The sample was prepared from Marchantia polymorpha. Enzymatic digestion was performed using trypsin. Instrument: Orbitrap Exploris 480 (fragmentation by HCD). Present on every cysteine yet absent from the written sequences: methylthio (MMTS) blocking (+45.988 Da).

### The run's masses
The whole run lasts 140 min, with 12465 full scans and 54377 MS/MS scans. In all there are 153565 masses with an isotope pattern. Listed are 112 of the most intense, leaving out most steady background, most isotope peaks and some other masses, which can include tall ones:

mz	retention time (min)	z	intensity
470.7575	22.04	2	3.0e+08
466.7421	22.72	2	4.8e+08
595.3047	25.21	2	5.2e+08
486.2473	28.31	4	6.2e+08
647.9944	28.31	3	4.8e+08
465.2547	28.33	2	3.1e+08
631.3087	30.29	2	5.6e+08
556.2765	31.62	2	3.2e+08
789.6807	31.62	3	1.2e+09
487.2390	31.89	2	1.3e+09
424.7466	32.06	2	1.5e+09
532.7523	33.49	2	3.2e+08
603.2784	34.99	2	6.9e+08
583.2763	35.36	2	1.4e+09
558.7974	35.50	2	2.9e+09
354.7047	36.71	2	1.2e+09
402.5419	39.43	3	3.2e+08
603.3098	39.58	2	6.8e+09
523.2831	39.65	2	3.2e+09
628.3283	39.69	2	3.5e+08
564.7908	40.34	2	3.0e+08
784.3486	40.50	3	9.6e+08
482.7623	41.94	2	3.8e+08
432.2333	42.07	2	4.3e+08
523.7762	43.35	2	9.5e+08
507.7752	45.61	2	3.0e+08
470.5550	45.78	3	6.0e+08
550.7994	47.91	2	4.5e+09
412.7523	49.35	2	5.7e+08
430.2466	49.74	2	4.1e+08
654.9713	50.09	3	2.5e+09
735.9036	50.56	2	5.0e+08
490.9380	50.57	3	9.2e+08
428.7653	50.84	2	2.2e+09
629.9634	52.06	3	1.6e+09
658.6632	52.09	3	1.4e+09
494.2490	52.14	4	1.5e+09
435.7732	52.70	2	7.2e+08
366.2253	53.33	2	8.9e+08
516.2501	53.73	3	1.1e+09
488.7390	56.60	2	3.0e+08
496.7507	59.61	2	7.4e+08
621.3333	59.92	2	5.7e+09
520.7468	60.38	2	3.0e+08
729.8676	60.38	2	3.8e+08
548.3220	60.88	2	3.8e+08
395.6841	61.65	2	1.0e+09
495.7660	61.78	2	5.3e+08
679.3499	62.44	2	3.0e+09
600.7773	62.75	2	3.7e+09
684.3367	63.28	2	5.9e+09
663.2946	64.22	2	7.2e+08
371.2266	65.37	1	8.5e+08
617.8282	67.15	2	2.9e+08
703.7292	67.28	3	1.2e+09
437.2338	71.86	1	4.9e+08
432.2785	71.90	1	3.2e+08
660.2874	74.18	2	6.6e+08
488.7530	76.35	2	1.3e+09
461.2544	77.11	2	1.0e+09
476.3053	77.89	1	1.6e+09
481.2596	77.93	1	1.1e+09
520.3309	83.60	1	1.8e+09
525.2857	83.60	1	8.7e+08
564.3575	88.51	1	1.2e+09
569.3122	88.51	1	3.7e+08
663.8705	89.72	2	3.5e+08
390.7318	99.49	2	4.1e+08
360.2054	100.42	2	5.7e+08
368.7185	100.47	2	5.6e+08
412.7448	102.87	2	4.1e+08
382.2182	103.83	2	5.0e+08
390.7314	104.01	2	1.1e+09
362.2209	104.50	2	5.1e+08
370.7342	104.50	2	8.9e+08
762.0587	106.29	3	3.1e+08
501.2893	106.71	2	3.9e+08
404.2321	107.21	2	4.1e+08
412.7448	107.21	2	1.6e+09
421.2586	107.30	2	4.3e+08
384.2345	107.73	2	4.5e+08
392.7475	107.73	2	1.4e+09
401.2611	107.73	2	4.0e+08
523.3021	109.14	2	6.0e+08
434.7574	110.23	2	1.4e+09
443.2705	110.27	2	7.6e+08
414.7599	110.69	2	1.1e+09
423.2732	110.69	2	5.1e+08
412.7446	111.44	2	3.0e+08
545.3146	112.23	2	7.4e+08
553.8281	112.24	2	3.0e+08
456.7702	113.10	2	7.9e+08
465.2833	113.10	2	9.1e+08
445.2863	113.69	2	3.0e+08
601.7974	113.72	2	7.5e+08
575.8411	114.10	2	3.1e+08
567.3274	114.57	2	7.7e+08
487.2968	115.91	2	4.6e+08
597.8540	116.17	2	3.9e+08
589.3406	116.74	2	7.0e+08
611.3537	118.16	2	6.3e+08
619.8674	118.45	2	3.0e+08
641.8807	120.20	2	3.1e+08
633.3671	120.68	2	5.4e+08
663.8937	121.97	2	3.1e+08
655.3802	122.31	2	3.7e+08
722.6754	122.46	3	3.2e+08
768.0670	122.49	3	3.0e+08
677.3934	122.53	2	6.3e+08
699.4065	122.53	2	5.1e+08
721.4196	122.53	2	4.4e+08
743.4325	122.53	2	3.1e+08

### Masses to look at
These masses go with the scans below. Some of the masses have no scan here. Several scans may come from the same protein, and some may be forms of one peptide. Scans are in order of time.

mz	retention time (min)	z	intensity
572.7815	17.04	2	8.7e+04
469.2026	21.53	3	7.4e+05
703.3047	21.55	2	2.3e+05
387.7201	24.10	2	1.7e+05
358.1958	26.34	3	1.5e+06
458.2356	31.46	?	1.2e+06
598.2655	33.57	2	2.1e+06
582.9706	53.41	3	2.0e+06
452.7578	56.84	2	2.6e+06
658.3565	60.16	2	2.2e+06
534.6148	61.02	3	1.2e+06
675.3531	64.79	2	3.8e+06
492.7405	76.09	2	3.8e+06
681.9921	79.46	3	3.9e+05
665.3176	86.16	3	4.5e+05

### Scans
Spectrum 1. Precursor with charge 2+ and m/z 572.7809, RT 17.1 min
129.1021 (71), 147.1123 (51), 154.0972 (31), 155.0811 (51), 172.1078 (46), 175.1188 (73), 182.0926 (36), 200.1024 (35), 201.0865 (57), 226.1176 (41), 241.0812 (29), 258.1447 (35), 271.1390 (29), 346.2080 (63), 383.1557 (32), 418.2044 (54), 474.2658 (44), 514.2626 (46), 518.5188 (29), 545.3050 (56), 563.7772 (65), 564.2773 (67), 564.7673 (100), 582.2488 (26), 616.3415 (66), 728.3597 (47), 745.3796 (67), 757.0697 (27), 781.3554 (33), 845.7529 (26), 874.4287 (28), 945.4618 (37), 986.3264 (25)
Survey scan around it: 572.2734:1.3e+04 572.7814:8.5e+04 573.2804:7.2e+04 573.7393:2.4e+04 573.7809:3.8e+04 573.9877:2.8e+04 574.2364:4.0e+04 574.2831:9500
Proposed peptides:
- QAAEEAAQAQK (near certain)
Explained peaks:
129.1021 71 y1-H2O
147.1123 51 y1
154.0972 31 ?
155.0811 51 ?
172.1078 46 a2
175.1188 73 ?
182.0926 36 b2-H2O
200.1024 35 b2
201.0865 57 internal AE
226.1176 41 ?
241.0812 29 ?
258.1447 35 y2-NH3
271.1390 29 b3
346.2080 63 y3
383.1557 32 b4-NH3
418.2044 54 ?
474.2658 44 y4
514.2626 46 ?
518.5188 29 ?
545.3050 56 y5
563.7772 65 parent-H2O++
564.2773 67 parent-H2O++ isotope
564.7673 100 ?
582.2488 26 b6-H2O
616.3415 66 y6
728.3597 47 y7-NH3
745.3796 67 y7
757.0697 27 ?
781.3554 33 ?
845.7529 26 ?
874.4287 28 y8
945.4618 37 y9
986.3264 25 ?

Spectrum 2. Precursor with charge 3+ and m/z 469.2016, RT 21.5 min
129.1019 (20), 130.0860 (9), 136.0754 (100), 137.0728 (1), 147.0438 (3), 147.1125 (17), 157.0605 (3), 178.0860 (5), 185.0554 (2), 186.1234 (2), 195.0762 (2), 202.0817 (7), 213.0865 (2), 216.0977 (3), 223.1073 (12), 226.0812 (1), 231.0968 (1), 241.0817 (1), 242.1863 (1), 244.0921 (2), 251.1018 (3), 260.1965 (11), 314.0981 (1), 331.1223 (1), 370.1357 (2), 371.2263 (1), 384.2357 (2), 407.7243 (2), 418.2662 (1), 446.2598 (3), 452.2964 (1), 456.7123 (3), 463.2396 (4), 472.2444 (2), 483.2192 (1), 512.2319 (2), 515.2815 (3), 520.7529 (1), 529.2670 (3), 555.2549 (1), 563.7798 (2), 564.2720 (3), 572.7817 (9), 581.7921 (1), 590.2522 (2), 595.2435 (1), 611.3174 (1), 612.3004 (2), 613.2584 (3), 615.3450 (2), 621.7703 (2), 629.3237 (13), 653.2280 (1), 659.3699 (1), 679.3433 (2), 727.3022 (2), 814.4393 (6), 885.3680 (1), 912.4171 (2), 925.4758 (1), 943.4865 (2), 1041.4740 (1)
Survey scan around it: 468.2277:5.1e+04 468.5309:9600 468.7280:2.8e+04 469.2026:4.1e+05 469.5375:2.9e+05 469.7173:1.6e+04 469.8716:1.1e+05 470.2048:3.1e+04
Proposed peptides:
- YSNEGKNS(ph)GELK (near certain)
Explained peaks:
129.1019 20 y1-H2O
130.0860 9 y1-NH3
136.0754 100 Imm-Y
137.0728 1 ?
147.0438 3 ?
147.1125 17 y1
157.0605 3 ?
178.0860 5 ?
185.0554 2 ?
186.1234 2 internal GK
195.0762 2 ?
202.0817 7 internal SN
213.0865 2 ?
216.0977 3 internal NE-CO
223.1073 12 a2
226.0812 1 internal NE-H2O
231.0968 1 ?
241.0817 1 ?
242.1863 1 y2-H2O
244.0921 2 internal NE
251.1018 3 b2
260.1965 11 y2
314.0981 1 ?
331.1223 1 internal SNE
370.1357 2 ?
371.2263 1 y3-H2O
384.2357 2 ?
407.7243 2 y8-H3PO4++
418.2662 1 ?
446.2598 3 y4
452.2964 1 ?
456.7123 3 y8++
463.2396 4 ?
472.2444 2 y9-H3PO4++
483.2192 1 ?
512.2319 2 y9-H2O++
515.2815 3 y5-H3PO4
520.7529 1 ?
529.2670 3 y10-H3PO4++
555.2549 1 ?
563.7798 2 ?
564.2720 3 ?
572.7817 9 y11-H3PO4++
581.7921 1 ?
590.2522 2 ?
595.2435 1 y5-H2O
611.3174 1 ?
612.3004 2 ?
613.2584 3 y5
615.3450 2 ?
621.7703 2 y11++
629.3237 13 y6-H3PO4
653.2280 1 ?
659.3699 1 ?
679.3433 2 ?
727.3022 2 y6
814.4393 6 y8-H3PO4
885.3680 1 ?
912.4171 2 y8
925.4758 1 ?
943.4865 2 y9-H3PO4
1041.4740 1 ?

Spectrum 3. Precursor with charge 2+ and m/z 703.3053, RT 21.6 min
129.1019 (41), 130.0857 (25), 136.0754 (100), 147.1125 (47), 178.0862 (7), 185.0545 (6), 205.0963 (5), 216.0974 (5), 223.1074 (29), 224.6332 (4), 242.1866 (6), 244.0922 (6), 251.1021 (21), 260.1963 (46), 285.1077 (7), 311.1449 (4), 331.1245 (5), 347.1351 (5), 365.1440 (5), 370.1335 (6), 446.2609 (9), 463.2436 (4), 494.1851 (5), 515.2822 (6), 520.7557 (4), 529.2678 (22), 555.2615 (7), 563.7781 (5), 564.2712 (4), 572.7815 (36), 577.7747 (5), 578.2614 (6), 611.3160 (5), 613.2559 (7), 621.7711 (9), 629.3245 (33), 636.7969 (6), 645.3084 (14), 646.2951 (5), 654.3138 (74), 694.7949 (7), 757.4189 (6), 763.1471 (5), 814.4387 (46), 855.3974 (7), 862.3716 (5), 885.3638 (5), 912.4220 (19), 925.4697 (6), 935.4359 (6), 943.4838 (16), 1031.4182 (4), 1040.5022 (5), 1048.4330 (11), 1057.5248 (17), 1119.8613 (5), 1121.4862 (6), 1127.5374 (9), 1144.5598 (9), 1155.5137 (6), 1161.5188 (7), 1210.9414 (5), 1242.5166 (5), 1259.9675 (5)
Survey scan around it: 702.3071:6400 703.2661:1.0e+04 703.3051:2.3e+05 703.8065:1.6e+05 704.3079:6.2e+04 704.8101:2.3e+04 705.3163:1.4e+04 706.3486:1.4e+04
Same neutral mass as scan 2, in a different charge state and at about the same time. The peaks in common include scan 2's b2, y1, y2, y4, y5, y8 and y11++.
Proposed peptides:
- YSNEGKNS(ph)GELK (near certain)
Explained peaks:
129.1019 41 y1-H2O
130.0857 25 y1-NH3
136.0754 100 Imm-Y
147.1125 47 y1
178.0862 7 ?
185.0545 6 ?
205.0963 5 ?
216.0974 5 internal NE-CO
223.1074 29 a2
224.6332 4 ?
242.1866 6 y2-H2O
244.0922 6 internal NE
251.1021 21 b2
260.1963 46 y2
285.1077 7 ?
311.1449 4 ?
331.1245 5 internal SNE
347.1351 5 b3-H2O
365.1440 5 b3
370.1335 6 ?
446.2609 9 y4
463.2436 4 ?
494.1851 5 b4
515.2822 6 y5-H3PO4
520.7557 4 ?
529.2678 22 y10-H3PO4++
555.2615 7 ?
563.7781 5 ?
564.2712 4 ?
572.7815 36 y11-H3PO4++
577.7747 5 ?
578.2614 6 y10++
611.3160 5 ?
613.2559 7 y5
621.7711 9 y11++
629.3245 33 y6-H3PO4
636.7969 6 ?
645.3084 14 ?
646.2951 5 ?
654.3138 74 parent-H3PO4++
694.7949 7 parent-NH3++
757.4189 6 y7-H3PO4
763.1471 5 ?
814.4387 46 y8-H3PO4
855.3974 7 y7
862.3716 5 b8-H3PO4
885.3638 5 ?
912.4220 19 y8
925.4697 6 ?
935.4359 6 ?
943.4838 16 y9-H3PO4
1031.4182 4 ?
1040.5022 5 ?
1048.4330 11 b10-H3PO4
1057.5248 17 y10-H3PO4
1119.8613 5 ?
1121.4862 6 ?
1127.5374 9 ?
1144.5598 9 y11-H3PO4
1155.5137 6 y10
1161.5188 7 b11-H3PO4
1210.9414 5 ?
1242.5166 5 y11
1259.9675 5 ?

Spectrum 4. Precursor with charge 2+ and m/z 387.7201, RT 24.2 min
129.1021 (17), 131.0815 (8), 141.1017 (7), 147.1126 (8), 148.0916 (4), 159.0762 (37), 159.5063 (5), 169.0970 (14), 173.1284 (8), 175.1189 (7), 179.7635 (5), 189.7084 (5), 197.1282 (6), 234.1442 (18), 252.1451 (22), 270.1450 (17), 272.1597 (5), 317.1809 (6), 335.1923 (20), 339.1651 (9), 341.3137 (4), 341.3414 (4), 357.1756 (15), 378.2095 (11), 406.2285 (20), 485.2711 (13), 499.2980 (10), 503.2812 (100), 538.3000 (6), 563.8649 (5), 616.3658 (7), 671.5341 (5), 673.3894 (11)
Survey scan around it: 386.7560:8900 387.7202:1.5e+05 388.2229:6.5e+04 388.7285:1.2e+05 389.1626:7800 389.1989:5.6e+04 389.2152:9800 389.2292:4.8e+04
Proposed peptides:
- TGLPATSK (near certain)
Explained peaks:
129.1021 17 y1-H2O
131.0815 8 a2
141.1017 7 internal PA-CO
147.1126 8 y1
148.0916 4 ?
159.0762 37 b2
159.5063 5 ?
169.0970 14 internal PA
173.1284 8 ?
175.1189 7 ?
179.7635 5 ?
189.7084 5 ?
197.1282 6 ?
234.1442 18 y2
252.1451 22 y5++
270.1450 17 internal PAT
272.1597 5 b3
317.1809 6 y3-H2O
335.1923 20 y3
339.1651 9 ?
341.3137 4 ?
341.3414 4 ?
357.1756 15 internal PATS
378.2095 11 ?
406.2285 20 y4
485.2711 13 y5-H2O
499.2980 10 ?
503.2812 100 y5
538.3000 6 ?
563.8649 5 ?
616.3658 7 y6
671.5341 5 ?
673.3894 11 y7

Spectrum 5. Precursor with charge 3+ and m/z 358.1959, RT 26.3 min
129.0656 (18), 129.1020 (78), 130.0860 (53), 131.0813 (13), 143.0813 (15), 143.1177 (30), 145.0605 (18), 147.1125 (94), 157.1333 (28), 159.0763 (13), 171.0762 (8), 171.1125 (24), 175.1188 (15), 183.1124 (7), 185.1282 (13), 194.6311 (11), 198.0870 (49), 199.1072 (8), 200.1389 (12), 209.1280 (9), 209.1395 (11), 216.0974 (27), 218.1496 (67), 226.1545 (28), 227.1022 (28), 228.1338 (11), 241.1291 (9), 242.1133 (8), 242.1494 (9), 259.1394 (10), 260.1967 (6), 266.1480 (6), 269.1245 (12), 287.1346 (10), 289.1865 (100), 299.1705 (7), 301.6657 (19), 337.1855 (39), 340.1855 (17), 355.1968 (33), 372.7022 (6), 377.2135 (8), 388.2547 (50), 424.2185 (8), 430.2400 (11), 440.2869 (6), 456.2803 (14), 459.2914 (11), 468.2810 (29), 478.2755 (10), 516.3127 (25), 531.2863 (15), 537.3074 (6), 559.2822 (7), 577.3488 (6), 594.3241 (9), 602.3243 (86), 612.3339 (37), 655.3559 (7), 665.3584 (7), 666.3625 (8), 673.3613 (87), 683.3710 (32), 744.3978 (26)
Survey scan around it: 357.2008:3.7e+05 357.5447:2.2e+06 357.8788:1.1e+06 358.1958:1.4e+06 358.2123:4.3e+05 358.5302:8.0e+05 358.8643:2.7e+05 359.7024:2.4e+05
Proposed peptides:
- IAGSAAAT(-h2o)ATTR (likely)
- IAGSAAATAT(-h2o)TR (long shot)
- IAGSAAATATT(-h2o)R (long shot)
Explained peaks, taking the likeliest candidate:
129.0656 18 ?
129.1020 78 ?
130.0860 53 ?
131.0813 13 ?
143.0813 15 ?
143.1177 30 ?
145.0605 18 ?
147.1125 94 ?
157.1333 28 a2
159.0763 13 ?
171.0762 8 ?
171.1125 24 ?
175.1188 15 y1
183.1124 7 ?
185.1282 13 b2
194.6311 11 ?
198.0870 49 internal AGS-H2O
199.1072 8 ?
200.1389 12 ?
209.1280 9 ?
209.1395 11 ?
216.0974 27 internal AGS
218.1496 67 ?
226.1545 28 ?
227.1022 28 ?
228.1338 11 ?
241.1291 9 ?
242.1133 8 ?
242.1494 9 b3
259.1394 10 y2-NH3
260.1967 6 ?
266.1480 6 y5++
269.1245 12 ?
287.1346 10 internal AGSA
289.1865 100 ?
299.1705 7 ?
301.6657 19 y6++
337.1855 39 y7++
340.1855 17 ?
355.1968 33 ?
372.7022 6 y8++
377.2135 8 y3
388.2547 50 ?
424.2185 8 ?
430.2400 11 y4-H2O
440.2869 6 ?
456.2803 14 ?
459.2914 11 ?
468.2810 29 ?
478.2755 10 ?
516.3127 25 ?
531.2863 15 y5
537.3074 6 ?
559.2822 7 ?
577.3488 6 ?
594.3241 9 ?
602.3243 86 y6
612.3339 37 ?
655.3559 7 y7-H2O
665.3584 7 ?
666.3625 8 ?
673.3613 87 y7
683.3710 32 ?
744.3978 26 y8

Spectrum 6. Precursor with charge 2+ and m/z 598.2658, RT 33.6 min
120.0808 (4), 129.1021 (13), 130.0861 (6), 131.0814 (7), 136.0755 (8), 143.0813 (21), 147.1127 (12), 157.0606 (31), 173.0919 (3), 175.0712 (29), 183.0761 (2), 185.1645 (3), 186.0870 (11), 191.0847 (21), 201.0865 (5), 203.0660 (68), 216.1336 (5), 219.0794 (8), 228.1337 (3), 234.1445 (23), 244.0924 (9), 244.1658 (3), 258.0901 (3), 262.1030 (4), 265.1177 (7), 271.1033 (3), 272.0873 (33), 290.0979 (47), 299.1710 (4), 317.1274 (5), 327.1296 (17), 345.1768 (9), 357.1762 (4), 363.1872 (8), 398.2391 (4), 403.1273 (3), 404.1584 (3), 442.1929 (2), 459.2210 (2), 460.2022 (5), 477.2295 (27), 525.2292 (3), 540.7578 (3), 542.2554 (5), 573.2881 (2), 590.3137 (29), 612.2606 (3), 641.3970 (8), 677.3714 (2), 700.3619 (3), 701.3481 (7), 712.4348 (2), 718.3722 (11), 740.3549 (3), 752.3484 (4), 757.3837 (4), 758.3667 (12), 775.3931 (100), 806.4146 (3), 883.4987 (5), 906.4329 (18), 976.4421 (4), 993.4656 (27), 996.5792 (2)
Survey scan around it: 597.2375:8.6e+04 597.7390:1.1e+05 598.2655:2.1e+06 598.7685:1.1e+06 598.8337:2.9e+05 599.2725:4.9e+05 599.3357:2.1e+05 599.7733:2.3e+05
Proposed peptides:
- SDSMGQLNESK (near certain)
Explained peaks:
120.0808 4 ?
129.1021 13 y1-H2O
130.0861 6 y1-NH3
131.0814 7 ?
136.0755 8 ?
143.0813 21 ?
147.1127 12 y1
157.0606 31 ?
173.0919 3 ?
175.0712 29 a2
183.0761 2 ?
185.1645 3 ?
186.0870 11 internal GQ
191.0847 21 internal SM-CO
201.0865 5 ?
203.0660 68 b2
216.1336 5 y2-H2O
219.0794 8 internal SM
228.1337 3 internal LN
234.1445 23 y2
244.0924 9 internal NE
244.1658 3 ?
258.0901 3 ?
262.1030 4 a3
265.1177 7 ?
271.1033 3 ?
272.0873 33 b3-H2O
290.0979 47 b3
299.1710 4 internal GQL
317.1274 5 internal MGQ
327.1296 17 ?
345.1768 9 y3-H2O
357.1762 4 internal LNE
363.1872 8 y3
398.2391 4 ?
403.1273 3 b4-H2O
404.1584 3 internal SMGQ
442.1929 2 ?
459.2210 2 y4-H2O
460.2022 5 y4-NH3
477.2295 27 y4
525.2292 3 ?
540.7578 3 ?
542.2554 5 ?
573.2881 2 y5-NH3
590.3137 29 y5
612.2606 3 ?
641.3970 8 ?
677.3714 2 ?
700.3619 3 y6-H2O
701.3481 7 y6-NH3
712.4348 2 ?
718.3722 11 y6
740.3549 3 ?
752.3484 4 ?
757.3837 4 y7-H2O
758.3667 12 y7-NH3
775.3931 100 y7
806.4146 3 ?
883.4987 5 ?
906.4329 18 y8
976.4421 4 y9-NH3
993.4656 27 y9
996.5792 2 ?

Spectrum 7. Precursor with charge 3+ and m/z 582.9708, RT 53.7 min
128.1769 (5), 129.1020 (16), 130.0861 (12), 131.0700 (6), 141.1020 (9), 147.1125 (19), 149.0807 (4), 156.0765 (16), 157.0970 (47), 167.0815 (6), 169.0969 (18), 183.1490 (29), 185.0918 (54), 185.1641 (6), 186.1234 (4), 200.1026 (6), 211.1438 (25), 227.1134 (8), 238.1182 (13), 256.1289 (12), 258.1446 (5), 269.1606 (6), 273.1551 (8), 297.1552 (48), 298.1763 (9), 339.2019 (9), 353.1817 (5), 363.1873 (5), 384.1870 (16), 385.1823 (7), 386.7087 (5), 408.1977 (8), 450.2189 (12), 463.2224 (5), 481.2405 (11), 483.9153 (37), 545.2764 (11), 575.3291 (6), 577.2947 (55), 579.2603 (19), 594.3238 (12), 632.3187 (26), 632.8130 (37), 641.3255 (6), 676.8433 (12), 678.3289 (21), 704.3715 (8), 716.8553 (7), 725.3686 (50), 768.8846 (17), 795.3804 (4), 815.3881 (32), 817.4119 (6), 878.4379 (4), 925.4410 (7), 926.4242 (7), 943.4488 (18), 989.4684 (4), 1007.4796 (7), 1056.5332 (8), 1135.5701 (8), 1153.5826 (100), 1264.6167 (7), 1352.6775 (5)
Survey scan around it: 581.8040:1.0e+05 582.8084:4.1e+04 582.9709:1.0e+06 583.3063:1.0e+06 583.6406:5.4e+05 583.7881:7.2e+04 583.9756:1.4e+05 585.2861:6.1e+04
Proposed peptides:
- LPSPAQPLQHVESSEK (near certain)
Explained peaks:
128.1769 5 ?
129.1020 16 y1-H2O
130.0861 12 y1-NH3
131.0700 6 ?
141.1020 9 internal PA-CO
147.1125 19 y1
149.0807 4 ?
156.0765 16 ?
157.0970 47 internal PS-CO
167.0815 6 internal PS-H2O
169.0969 18 internal PA
183.1490 29 a2
185.0918 54 internal PS
185.1641 6 ?
186.1234 4 ?
200.1026 6 internal AQ
211.1438 25 b2
227.1134 8 ?
238.1182 13 internal SPA-H2O
256.1289 12 internal SPA
258.1446 5 y2-H2O
269.1606 6 ?
273.1551 8 ?
297.1552 48 internal PAQ
298.1763 9 b3
339.2019 9 internal QPL
353.1817 5 internal PSPA
363.1873 5 y3
384.1870 16 internal SPAQ
385.1823 7 ?
386.7087 5 ?
408.1977 8 y7++
450.2189 12 y4
463.2224 5 y8-H2O++
481.2405 11 internal PSPAQ
483.9153 37 y13+++
545.2764 11 y15+++
575.3291 6 internal PLQHV
577.2947 55 y10++
579.2603 19 y5
594.3238 12 b6
632.3187 26 y11-H2O++
632.8130 37 y11-NH3++
641.3255 6 y11++
676.8433 12 y12++
678.3289 21 y6
704.3715 8 internal PLQHVE
716.8553 7 y13-NH3++
725.3686 50 y13++
768.8846 17 y14++
795.3804 4 ?
815.3881 32 y7
817.4119 6 y15++
878.4379 4 ?
925.4410 7 y8-H2O
926.4242 7 y8-NH3
943.4488 18 y8
989.4684 4 ?
1007.4796 7 ?
1056.5332 8 y9
1135.5701 8 y10-H2O
1153.5826 100 y10
1264.6167 7 y11-NH3
1352.6775 5 y12

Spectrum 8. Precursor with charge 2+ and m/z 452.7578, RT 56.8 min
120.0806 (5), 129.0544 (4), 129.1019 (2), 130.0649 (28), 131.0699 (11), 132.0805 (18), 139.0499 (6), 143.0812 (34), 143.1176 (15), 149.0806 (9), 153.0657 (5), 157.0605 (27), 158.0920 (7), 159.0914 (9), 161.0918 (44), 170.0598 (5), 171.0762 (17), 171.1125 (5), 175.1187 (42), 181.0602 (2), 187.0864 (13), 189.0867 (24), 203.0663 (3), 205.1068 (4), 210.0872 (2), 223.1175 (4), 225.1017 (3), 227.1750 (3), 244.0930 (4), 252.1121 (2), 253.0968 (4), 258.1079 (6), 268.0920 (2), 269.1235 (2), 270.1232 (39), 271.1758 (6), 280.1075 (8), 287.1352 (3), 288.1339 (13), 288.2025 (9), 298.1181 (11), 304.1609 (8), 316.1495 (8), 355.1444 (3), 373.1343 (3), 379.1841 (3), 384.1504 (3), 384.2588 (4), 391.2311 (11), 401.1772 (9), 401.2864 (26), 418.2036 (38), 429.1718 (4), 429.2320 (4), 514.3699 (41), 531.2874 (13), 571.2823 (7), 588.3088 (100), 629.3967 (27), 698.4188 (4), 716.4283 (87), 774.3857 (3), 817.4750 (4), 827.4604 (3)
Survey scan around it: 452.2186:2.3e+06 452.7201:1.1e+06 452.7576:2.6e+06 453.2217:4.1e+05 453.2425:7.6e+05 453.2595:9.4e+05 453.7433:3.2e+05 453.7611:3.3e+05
Proposed peptides:
- STSDILLR (near certain)
Explained peaks:
120.0806 5 ?
129.0544 4 ?
129.1019 2 ?
130.0649 28 ?
131.0699 11 ?
132.0805 18 ?
139.0499 6 ?
143.0812 34 ?
143.1176 15 ?
149.0806 9 ?
153.0657 5 ?
157.0605 27 ?
158.0920 7 y1-NH3
159.0914 9 ?
161.0918 44 a2
170.0598 5 ?
171.0762 17 b2-H2O
171.1125 5 ?
175.1187 42 y1
181.0602 2 ?
187.0864 13 ?
189.0867 24 b2
203.0663 3 internal SD
205.1068 4 ?
210.0872 2 ?
223.1175 4 ?
225.1017 3 ?
227.1750 3 internal IL
244.0930 4 ?
252.1121 2 ?
253.0968 4 ?
258.1079 6 b3-H2O
268.0920 2 ?
269.1235 2 ?
270.1232 39 ?
271.1758 6 y2-NH3
280.1075 8 ?
287.1352 3 ?
288.1339 13 ?
288.2025 9 y2
298.1181 11 ?
304.1609 8 ?
316.1495 8 internal SDI
355.1444 3 ?
373.1343 3 b4-H2O
379.1841 3 ?
384.1504 3 ?
384.2588 4 y3-NH3
391.2311 11 ?
401.1772 9 ?
401.2864 26 y3
418.2036 38 ?
429.1718 4 ?
429.2320 4 internal SDIL
514.3699 41 y4
531.2874 13 ?
571.2823 7 ?
588.3088 100 ?
629.3967 27 y5
698.4188 4 y6-H2O
716.4283 87 y6
774.3857 3 ?
817.4750 4 y7
827.4604 3 ?

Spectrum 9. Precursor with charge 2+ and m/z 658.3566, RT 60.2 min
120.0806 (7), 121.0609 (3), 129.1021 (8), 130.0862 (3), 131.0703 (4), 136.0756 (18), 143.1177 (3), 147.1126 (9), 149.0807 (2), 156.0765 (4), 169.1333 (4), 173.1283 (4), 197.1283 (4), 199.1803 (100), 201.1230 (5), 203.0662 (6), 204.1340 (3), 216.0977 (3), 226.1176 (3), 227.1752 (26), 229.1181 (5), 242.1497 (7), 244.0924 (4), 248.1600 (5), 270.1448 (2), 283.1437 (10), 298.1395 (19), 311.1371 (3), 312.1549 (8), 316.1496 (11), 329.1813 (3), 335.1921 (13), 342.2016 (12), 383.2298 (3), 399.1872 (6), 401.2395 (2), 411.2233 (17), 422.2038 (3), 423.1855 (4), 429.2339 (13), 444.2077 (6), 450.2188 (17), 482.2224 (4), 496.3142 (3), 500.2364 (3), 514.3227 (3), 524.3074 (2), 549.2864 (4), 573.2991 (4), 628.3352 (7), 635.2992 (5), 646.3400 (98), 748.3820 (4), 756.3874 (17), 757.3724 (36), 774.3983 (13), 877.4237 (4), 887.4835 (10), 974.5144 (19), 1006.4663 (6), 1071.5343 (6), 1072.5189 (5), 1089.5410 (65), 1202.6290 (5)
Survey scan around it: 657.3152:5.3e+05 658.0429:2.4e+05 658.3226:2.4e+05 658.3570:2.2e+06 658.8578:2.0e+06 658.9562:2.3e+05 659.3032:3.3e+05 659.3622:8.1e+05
Proposed peptides:
- LIDSIQPVDSTK (near certain)
Explained peaks:
120.0806 7 ?
121.0609 3 ?
129.1021 8 y1-H2O
130.0862 3 y1-NH3
131.0703 4 ?
136.0756 18 ?
143.1177 3 ?
147.1126 9 y1
149.0807 2 ?
156.0765 4 ?
169.1333 4 internal PV-CO
173.1283 4 internal SI-CO
197.1283 4 internal PV
199.1803 100 a2
201.1230 5 internal SI
203.0662 6 internal DS
204.1340 3 ?
216.0977 3 ?
226.1176 3 internal QP
227.1752 26 b2
229.1181 5 internal ID
242.1497 7 internal IQ
244.0924 4 ?
248.1600 5 y2
270.1448 2 ?
283.1437 10 ?
298.1395 19 internal IDS-H2O
311.1371 3 ?
312.1549 8 internal PVD
316.1496 11 internal IDS
329.1813 3 internal SIQ
335.1921 13 y3
342.2016 12 b3
383.2298 3 ?
399.1872 6 internal PVDS
401.2395 2 a4
411.2233 17 b4-H2O
422.2038 3 ?
423.1855 4 ?
429.2339 13 b4
444.2077 6 internal DSIQ
450.2188 17 y4
482.2224 4 ?
496.3142 3 ?
500.2364 3 internal PVDST
514.3227 3 ?
524.3074 2 b5-H2O
549.2864 4 y5
573.2991 4 ?
628.3352 7 y6-H2O
635.2992 5 ?
646.3400 98 y6
748.3820 4 ?
756.3874 17 y7-H2O
757.3724 36 y7-NH3
774.3983 13 y7
877.4237 4 ?
887.4835 10 y8
974.5144 19 y9
1006.4663 6 ?
1071.5343 6 y10-H2O
1072.5189 5 y10-NH3
1089.5410 65 y10
1202.6290 5 y11

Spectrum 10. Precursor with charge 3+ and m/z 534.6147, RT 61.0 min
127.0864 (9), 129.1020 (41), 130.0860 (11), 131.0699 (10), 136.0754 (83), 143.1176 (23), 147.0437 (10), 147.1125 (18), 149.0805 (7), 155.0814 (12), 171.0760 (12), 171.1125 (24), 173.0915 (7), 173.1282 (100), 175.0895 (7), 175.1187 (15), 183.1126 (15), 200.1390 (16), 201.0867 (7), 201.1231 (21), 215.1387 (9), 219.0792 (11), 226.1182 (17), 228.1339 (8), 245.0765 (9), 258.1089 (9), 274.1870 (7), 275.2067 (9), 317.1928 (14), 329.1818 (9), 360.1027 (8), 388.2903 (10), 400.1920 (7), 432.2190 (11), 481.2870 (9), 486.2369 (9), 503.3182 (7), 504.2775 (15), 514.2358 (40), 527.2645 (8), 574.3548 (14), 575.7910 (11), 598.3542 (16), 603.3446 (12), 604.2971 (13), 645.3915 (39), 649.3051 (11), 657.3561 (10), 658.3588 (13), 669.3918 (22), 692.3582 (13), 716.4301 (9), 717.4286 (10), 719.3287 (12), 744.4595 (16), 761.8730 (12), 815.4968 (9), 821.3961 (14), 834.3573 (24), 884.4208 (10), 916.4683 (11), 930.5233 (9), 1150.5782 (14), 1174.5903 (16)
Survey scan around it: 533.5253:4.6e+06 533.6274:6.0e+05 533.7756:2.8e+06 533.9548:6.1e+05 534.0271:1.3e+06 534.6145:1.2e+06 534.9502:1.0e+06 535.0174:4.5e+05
Proposed peptides:
- TVQVDEDAVAADLKK (near certain)
Explained peaks:
127.0864 9 ?
129.1020 41 y1-H2O
130.0860 11 y1-NH3
131.0699 10 ?
136.0754 83 ?
143.1176 23 ?
147.0437 10 ?
147.1125 18 y1
149.0805 7 ?
155.0814 12 ?
171.0760 12 ?
171.1125 24 ?
173.0915 7 ?
173.1282 100 a2
175.0895 7 ?
175.1187 15 ?
183.1126 15 b2-H2O
200.1390 16 ?
201.0867 7 ?
201.1231 21 b2
215.1387 9 ?
219.0792 11 ?
226.1182 17 ?
228.1339 8 ?
245.0765 9 ?
258.1089 9 internal AAD
274.1870 7 ?
275.2067 9 y2
317.1928 14 ?
329.1818 9 b3
360.1027 8 internal DED
388.2903 10 y3
400.1920 7 ?
432.2190 11 ?
481.2870 9 ?
486.2369 9 ?
503.3182 7 y4
504.2775 15 ?
514.2358 40 ?
527.2645 8 ?
574.3548 14 y5
575.7910 11 ?
598.3542 16 ?
603.3446 12 ?
604.2971 13 ?
645.3915 39 y6
649.3051 11 ?
657.3561 10 ?
658.3588 13 ?
669.3918 22 ?
692.3582 13 y13-H2O++
716.4301 9 ?
717.4286 10 ?
719.3287 12 ?
744.4595 16 y7
761.8730 12 ?
815.4968 9 y8
821.3961 14 ?
834.3573 24 ?
884.4208 10 ?
916.4683 11 ?
930.5233 9 y9
1150.5782 14 ?
1174.5903 16 y11

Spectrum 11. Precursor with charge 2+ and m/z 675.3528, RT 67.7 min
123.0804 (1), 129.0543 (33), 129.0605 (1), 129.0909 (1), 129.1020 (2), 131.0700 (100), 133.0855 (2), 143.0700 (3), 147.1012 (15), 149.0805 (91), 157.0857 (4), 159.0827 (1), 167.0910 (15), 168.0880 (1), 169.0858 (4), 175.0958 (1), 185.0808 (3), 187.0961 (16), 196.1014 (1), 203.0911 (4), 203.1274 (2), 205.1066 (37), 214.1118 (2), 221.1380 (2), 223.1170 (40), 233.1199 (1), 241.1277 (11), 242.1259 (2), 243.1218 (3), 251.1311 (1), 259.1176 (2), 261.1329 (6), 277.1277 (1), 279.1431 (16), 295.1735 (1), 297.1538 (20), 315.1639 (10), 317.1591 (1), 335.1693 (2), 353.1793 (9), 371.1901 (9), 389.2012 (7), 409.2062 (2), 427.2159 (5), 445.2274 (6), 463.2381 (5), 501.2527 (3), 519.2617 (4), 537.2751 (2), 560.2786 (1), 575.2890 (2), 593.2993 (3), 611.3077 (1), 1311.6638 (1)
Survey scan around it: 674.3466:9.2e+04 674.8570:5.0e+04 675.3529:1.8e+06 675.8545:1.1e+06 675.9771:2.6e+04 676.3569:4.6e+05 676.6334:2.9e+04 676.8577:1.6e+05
Proposed peptides: no confident match

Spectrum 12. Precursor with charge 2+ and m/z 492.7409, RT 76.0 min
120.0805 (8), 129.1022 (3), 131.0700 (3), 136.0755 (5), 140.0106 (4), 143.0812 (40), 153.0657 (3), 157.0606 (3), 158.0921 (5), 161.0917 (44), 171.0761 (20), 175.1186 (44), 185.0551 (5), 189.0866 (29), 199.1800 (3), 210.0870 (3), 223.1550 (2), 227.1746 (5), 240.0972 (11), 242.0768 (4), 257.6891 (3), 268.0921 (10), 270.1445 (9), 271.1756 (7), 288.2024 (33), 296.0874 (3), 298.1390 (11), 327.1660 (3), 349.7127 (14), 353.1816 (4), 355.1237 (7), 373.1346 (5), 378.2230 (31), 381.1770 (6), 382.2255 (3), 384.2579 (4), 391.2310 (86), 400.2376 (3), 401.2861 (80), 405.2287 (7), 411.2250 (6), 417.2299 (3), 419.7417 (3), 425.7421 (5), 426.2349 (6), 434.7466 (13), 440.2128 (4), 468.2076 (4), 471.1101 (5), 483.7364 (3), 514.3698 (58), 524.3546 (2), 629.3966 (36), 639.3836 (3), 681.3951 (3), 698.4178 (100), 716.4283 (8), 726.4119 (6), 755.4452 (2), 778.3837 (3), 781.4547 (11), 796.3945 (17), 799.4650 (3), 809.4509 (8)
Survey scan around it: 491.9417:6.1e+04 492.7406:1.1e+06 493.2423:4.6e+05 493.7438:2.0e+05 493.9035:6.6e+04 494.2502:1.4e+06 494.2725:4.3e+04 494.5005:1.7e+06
Against scan 8, the neutral mass is about 79.97 Da heavier. Recurring here: scan 8's b2, y1, y2, y3, y4 and y5. Shifted by that mass: that scan's y6 to 796.39.
Proposed peptides:
- STS(ph)DILLR (near certain)
Explained peaks:
120.0805 8 ?
129.1022 3 ?
131.0700 3 ?
136.0755 5 ?
140.0106 4 ?
143.0812 40 ?
153.0657 3 ?
157.0606 3 ?
158.0921 5 y1-NH3
161.0917 44 a2
171.0761 20 b2-H2O
175.1186 44 y1
185.0551 5 ?
189.0866 29 b2
199.1800 3 internal IL-CO
210.0870 3 ?
223.1550 2 ?
227.1746 5 internal IL
240.0972 11 ?
242.0768 4 ?
257.6891 3 y4++
268.0921 10 ?
270.1445 9 ?
271.1756 7 y2-NH3
288.2024 33 y2
296.0874 3 ?
298.1390 11 ?
327.1660 3 ?
349.7127 14 y6-H3PO4++
353.1816 4 ?
355.1237 7 ?
373.1346 5 b4-H3PO4
378.2230 31 ?
381.1770 6 ?
382.2255 3 ?
384.2579 4 y3-NH3
391.2310 86 ?
400.2376 3 y7-H3PO4++
401.2861 80 y3
405.2287 7 ?
411.2250 6 ?
417.2299 3 ?
419.7417 3 ?
425.7421 5 ?
426.2349 6 ?
434.7466 13 ?
440.2128 4 ?
468.2076 4 ?
471.1101 5 b4
483.7364 3 parent-H2O++
514.3698 58 y4
524.3546 2 ?
629.3966 36 y5
639.3836 3 ?
681.3951 3 ?
698.4178 100 y6-H3PO4
716.4283 8 ?
726.4119 6 ?
755.4452 2 ?
778.3837 3 y6-H2O
781.4547 11 ?
796.3945 17 y6
799.4650 3 y7-H3PO4
809.4509 8 ?

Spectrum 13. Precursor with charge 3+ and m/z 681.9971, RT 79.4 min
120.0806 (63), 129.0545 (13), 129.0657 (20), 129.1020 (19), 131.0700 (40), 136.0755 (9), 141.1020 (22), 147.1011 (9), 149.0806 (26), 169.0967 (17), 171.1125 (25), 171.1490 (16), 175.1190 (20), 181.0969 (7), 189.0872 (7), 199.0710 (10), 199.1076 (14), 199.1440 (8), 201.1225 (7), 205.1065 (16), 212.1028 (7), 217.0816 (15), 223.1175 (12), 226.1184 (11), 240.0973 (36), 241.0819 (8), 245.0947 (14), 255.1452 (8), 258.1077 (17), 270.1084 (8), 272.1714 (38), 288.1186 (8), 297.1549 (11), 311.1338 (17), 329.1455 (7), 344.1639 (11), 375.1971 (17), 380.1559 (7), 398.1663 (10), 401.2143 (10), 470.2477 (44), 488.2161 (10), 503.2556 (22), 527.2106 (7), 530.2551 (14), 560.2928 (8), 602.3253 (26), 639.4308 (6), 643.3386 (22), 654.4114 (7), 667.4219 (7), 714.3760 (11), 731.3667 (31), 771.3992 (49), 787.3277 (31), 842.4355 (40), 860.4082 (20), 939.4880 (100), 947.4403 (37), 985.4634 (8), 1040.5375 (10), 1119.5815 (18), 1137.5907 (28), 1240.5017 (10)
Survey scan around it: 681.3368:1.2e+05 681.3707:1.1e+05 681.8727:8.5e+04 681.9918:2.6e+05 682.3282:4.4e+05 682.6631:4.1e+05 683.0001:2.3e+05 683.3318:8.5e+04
Proposed peptides:
- EQASEAGSFPTPAGALEEPR (very likely)
Explained peaks:
120.0806 63 Imm-F
129.0545 13 ?
129.0657 20 internal AG
129.1020 19 ?
131.0700 40 ?
136.0755 9 ?
141.1020 22 internal PA-CO
147.1011 9 ?
149.0806 26 ?
169.0967 17 internal PA
171.1125 25 internal PT-CO
171.1490 16 ?
175.1190 20 y1
181.0969 7 internal PT-H2O
189.0872 7 internal SE-CO
199.0710 10 internal SE-H2O
199.1076 14 internal PT
199.1440 8 ?
201.1225 7 ?
205.1065 16 ?
212.1028 7 ?
217.0816 15 internal SE
223.1175 12 ?
226.1184 11 internal PAG
240.0973 36 b2-H2O
241.0819 8 b2-NH3
245.0947 14 ?
255.1452 8 y2-NH3
258.1077 17 b2
270.1084 8 internal ASE-H2O
272.1714 38 y2
288.1186 8 internal ASE
297.1549 11 internal PAGA
311.1338 17 b3-H2O
329.1455 7 b3
344.1639 11 ?
375.1971 17 ?
380.1559 7 ?
398.1663 10 b4-H2O
401.2143 10 y3
470.2477 44 y9++
488.2161 10 ?
503.2556 22 ?
527.2106 7 b5-H2O
530.2551 14 y4
560.2928 8 y11-H2O++
602.3253 26 ?
639.4308 6 ?
643.3386 22 y5
654.4114 7 ?
667.4219 7 ?
714.3760 11 y6
731.3667 31 ?
771.3992 49 y7
787.3277 31 ?
842.4355 40 y8
860.4082 20 ?
939.4880 100 y9
947.4403 37 ?
985.4634 8 ?
1040.5375 10 y10
1119.5815 18 y11-H2O
1137.5907 28 y11
1240.5017 10 ?

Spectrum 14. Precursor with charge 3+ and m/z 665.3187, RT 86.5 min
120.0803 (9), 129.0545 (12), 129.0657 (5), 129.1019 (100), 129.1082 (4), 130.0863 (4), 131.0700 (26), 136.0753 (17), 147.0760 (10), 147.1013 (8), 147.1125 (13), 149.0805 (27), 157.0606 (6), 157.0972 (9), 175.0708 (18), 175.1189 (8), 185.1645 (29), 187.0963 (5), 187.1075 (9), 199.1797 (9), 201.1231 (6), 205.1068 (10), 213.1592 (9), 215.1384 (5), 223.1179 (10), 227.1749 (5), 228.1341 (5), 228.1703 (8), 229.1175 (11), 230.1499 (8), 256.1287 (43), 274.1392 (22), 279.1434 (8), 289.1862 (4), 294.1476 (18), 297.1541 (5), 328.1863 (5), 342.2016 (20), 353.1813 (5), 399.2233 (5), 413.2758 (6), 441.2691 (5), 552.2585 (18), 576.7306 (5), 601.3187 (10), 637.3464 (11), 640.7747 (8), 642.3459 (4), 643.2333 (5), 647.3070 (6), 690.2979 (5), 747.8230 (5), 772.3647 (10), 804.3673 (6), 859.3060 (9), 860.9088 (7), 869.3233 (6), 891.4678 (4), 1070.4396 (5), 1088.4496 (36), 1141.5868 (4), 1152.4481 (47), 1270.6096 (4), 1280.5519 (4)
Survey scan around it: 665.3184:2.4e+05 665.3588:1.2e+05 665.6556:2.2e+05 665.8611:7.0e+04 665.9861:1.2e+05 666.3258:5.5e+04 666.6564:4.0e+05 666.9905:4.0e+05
Proposed peptides:
- SSVLLDVKPWDDETDM(ox)K (near certain)
Explained peaks:
120.0803 9 ?
129.0545 12 ?
129.0657 5 ?
129.1019 100 y1-H2O
129.1082 4 ?
130.0863 4 y1-NH3
131.0700 26 ?
136.0753 17 ?
147.0760 10 a2
147.1013 8 ?
147.1125 13 y1
149.0805 27 ?
157.0606 6 b2-H2O
157.0972 9 ?
175.0708 18 b2
175.1189 8 ?
185.1645 29 ?
187.0963 5 ?
187.1075 9 ?
199.1797 9 ?
201.1231 6 ?
205.1068 10 ?
213.1592 9 ?
215.1384 5 ?
223.1179 10 ?
227.1749 5 ?
228.1341 5 ?
228.1703 8 ?
229.1175 11 ?
230.1499 8 y2-CH4SO
256.1287 43 b3-H2O
274.1392 22 b3
279.1434 8 ?
289.1862 4 ?
294.1476 18 y2
297.1541 5 ?
328.1863 5 internal LDV
342.2016 20 internal LLD
353.1813 5 ?
399.2233 5 ?
413.2758 6 internal SVLL
441.2691 5 internal VLLD
552.2585 18 ?
576.7306 5 y9++
601.3187 10 ?
637.3464 11 ?
640.7747 8 y10++
642.3459 4 ?
643.2333 5 internal PWDDE
647.3070 6 ?
690.2979 5 ?
747.8230 5 y12++
772.3647 10 y13-CH4SO++
804.3673 6 y13++
859.3060 9 ?
860.9088 7 y14++
869.3233 6 y7
891.4678 4 ?
1070.4396 5 ?
1088.4496 36 y9-CH4SO
1141.5868 4 ?
1152.4481 47 y9
1270.6096 4 ?
1280.5519 4 y10

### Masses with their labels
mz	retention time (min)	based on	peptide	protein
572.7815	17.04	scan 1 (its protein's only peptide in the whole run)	QAAEEAAQAQK	Uncharacterized protein (A0AAF6BFJ2) (rests on one peptide)
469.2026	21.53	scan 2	YSNEGKNS(ph)GELK	Protein kinase domain-containing protein (A0AAF6AXN6)
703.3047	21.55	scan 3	YSNEGKNS(ph)GELK	Protein kinase domain-containing protein (A0AAF6AXN6)
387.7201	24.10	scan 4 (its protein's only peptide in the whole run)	TGLPATSK	ubiquitinyl hydrolase 1 (A0A176WDZ8) (rests on one peptide)
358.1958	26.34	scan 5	IAGSAAAT(-h2o)ATTR (site uncertain)	Translation elongation factor EF1B beta/delta subunit guanine nucleotide exchange domain-containing protein (A0A2R6WR75)
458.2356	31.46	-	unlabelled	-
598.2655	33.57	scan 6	SDSMGQLNESK	Protein kinase domain-containing protein (A0AAF6AXN6)
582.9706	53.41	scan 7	LPSPAQPLQHVESSEK	Protein kinase domain-containing protein (A0AAF6AXN6)
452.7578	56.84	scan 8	STSDILLR	Protein kinase domain-containing protein (A0AAF6AXN6)
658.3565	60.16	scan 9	LIDSIQPVDSTK	Protein kinase domain-containing protein (A0AAF6AXN6)
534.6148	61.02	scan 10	TVQVDEDAVAADLKK	Protein kinase domain-containing protein (A0AAF6AXN6)
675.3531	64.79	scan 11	unlabelled	-
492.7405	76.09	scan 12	STS(ph)DILLR	Protein kinase domain-containing protein (A0AAF6AXN6)
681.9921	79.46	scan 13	EQASEAGSFPTPAGALEEPR	Protein kinase domain-containing protein (A0AAF6AXN6)
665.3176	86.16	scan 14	SSVLLDVKPWDDETDM(ox)K	Translation elongation factor EF1B beta/delta subunit guanine nucleotide exchange domain-containing protein (A0A2R6WR75)

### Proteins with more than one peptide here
- Scans 2, 3, 6, 7, 8, 9, 10, 12 and 13: 7 peptides of Protein kinase domain-containing protein (Mp_3g05350, A0AAF6AXN6). These scans cover residues 589-603, 620-639, 693-703, 766-777, 786-801 and 803-822 of its 899 residues.
- Scans 5 and 14: 2 peptides of Translation elongation factor EF1B beta/delta subunit guanine nucleotide exchange domain-containing protein (MARPO_0064s0033, A0A2R6WR75). These scans cover residues 78-89 and 156-172 of its 244 residues.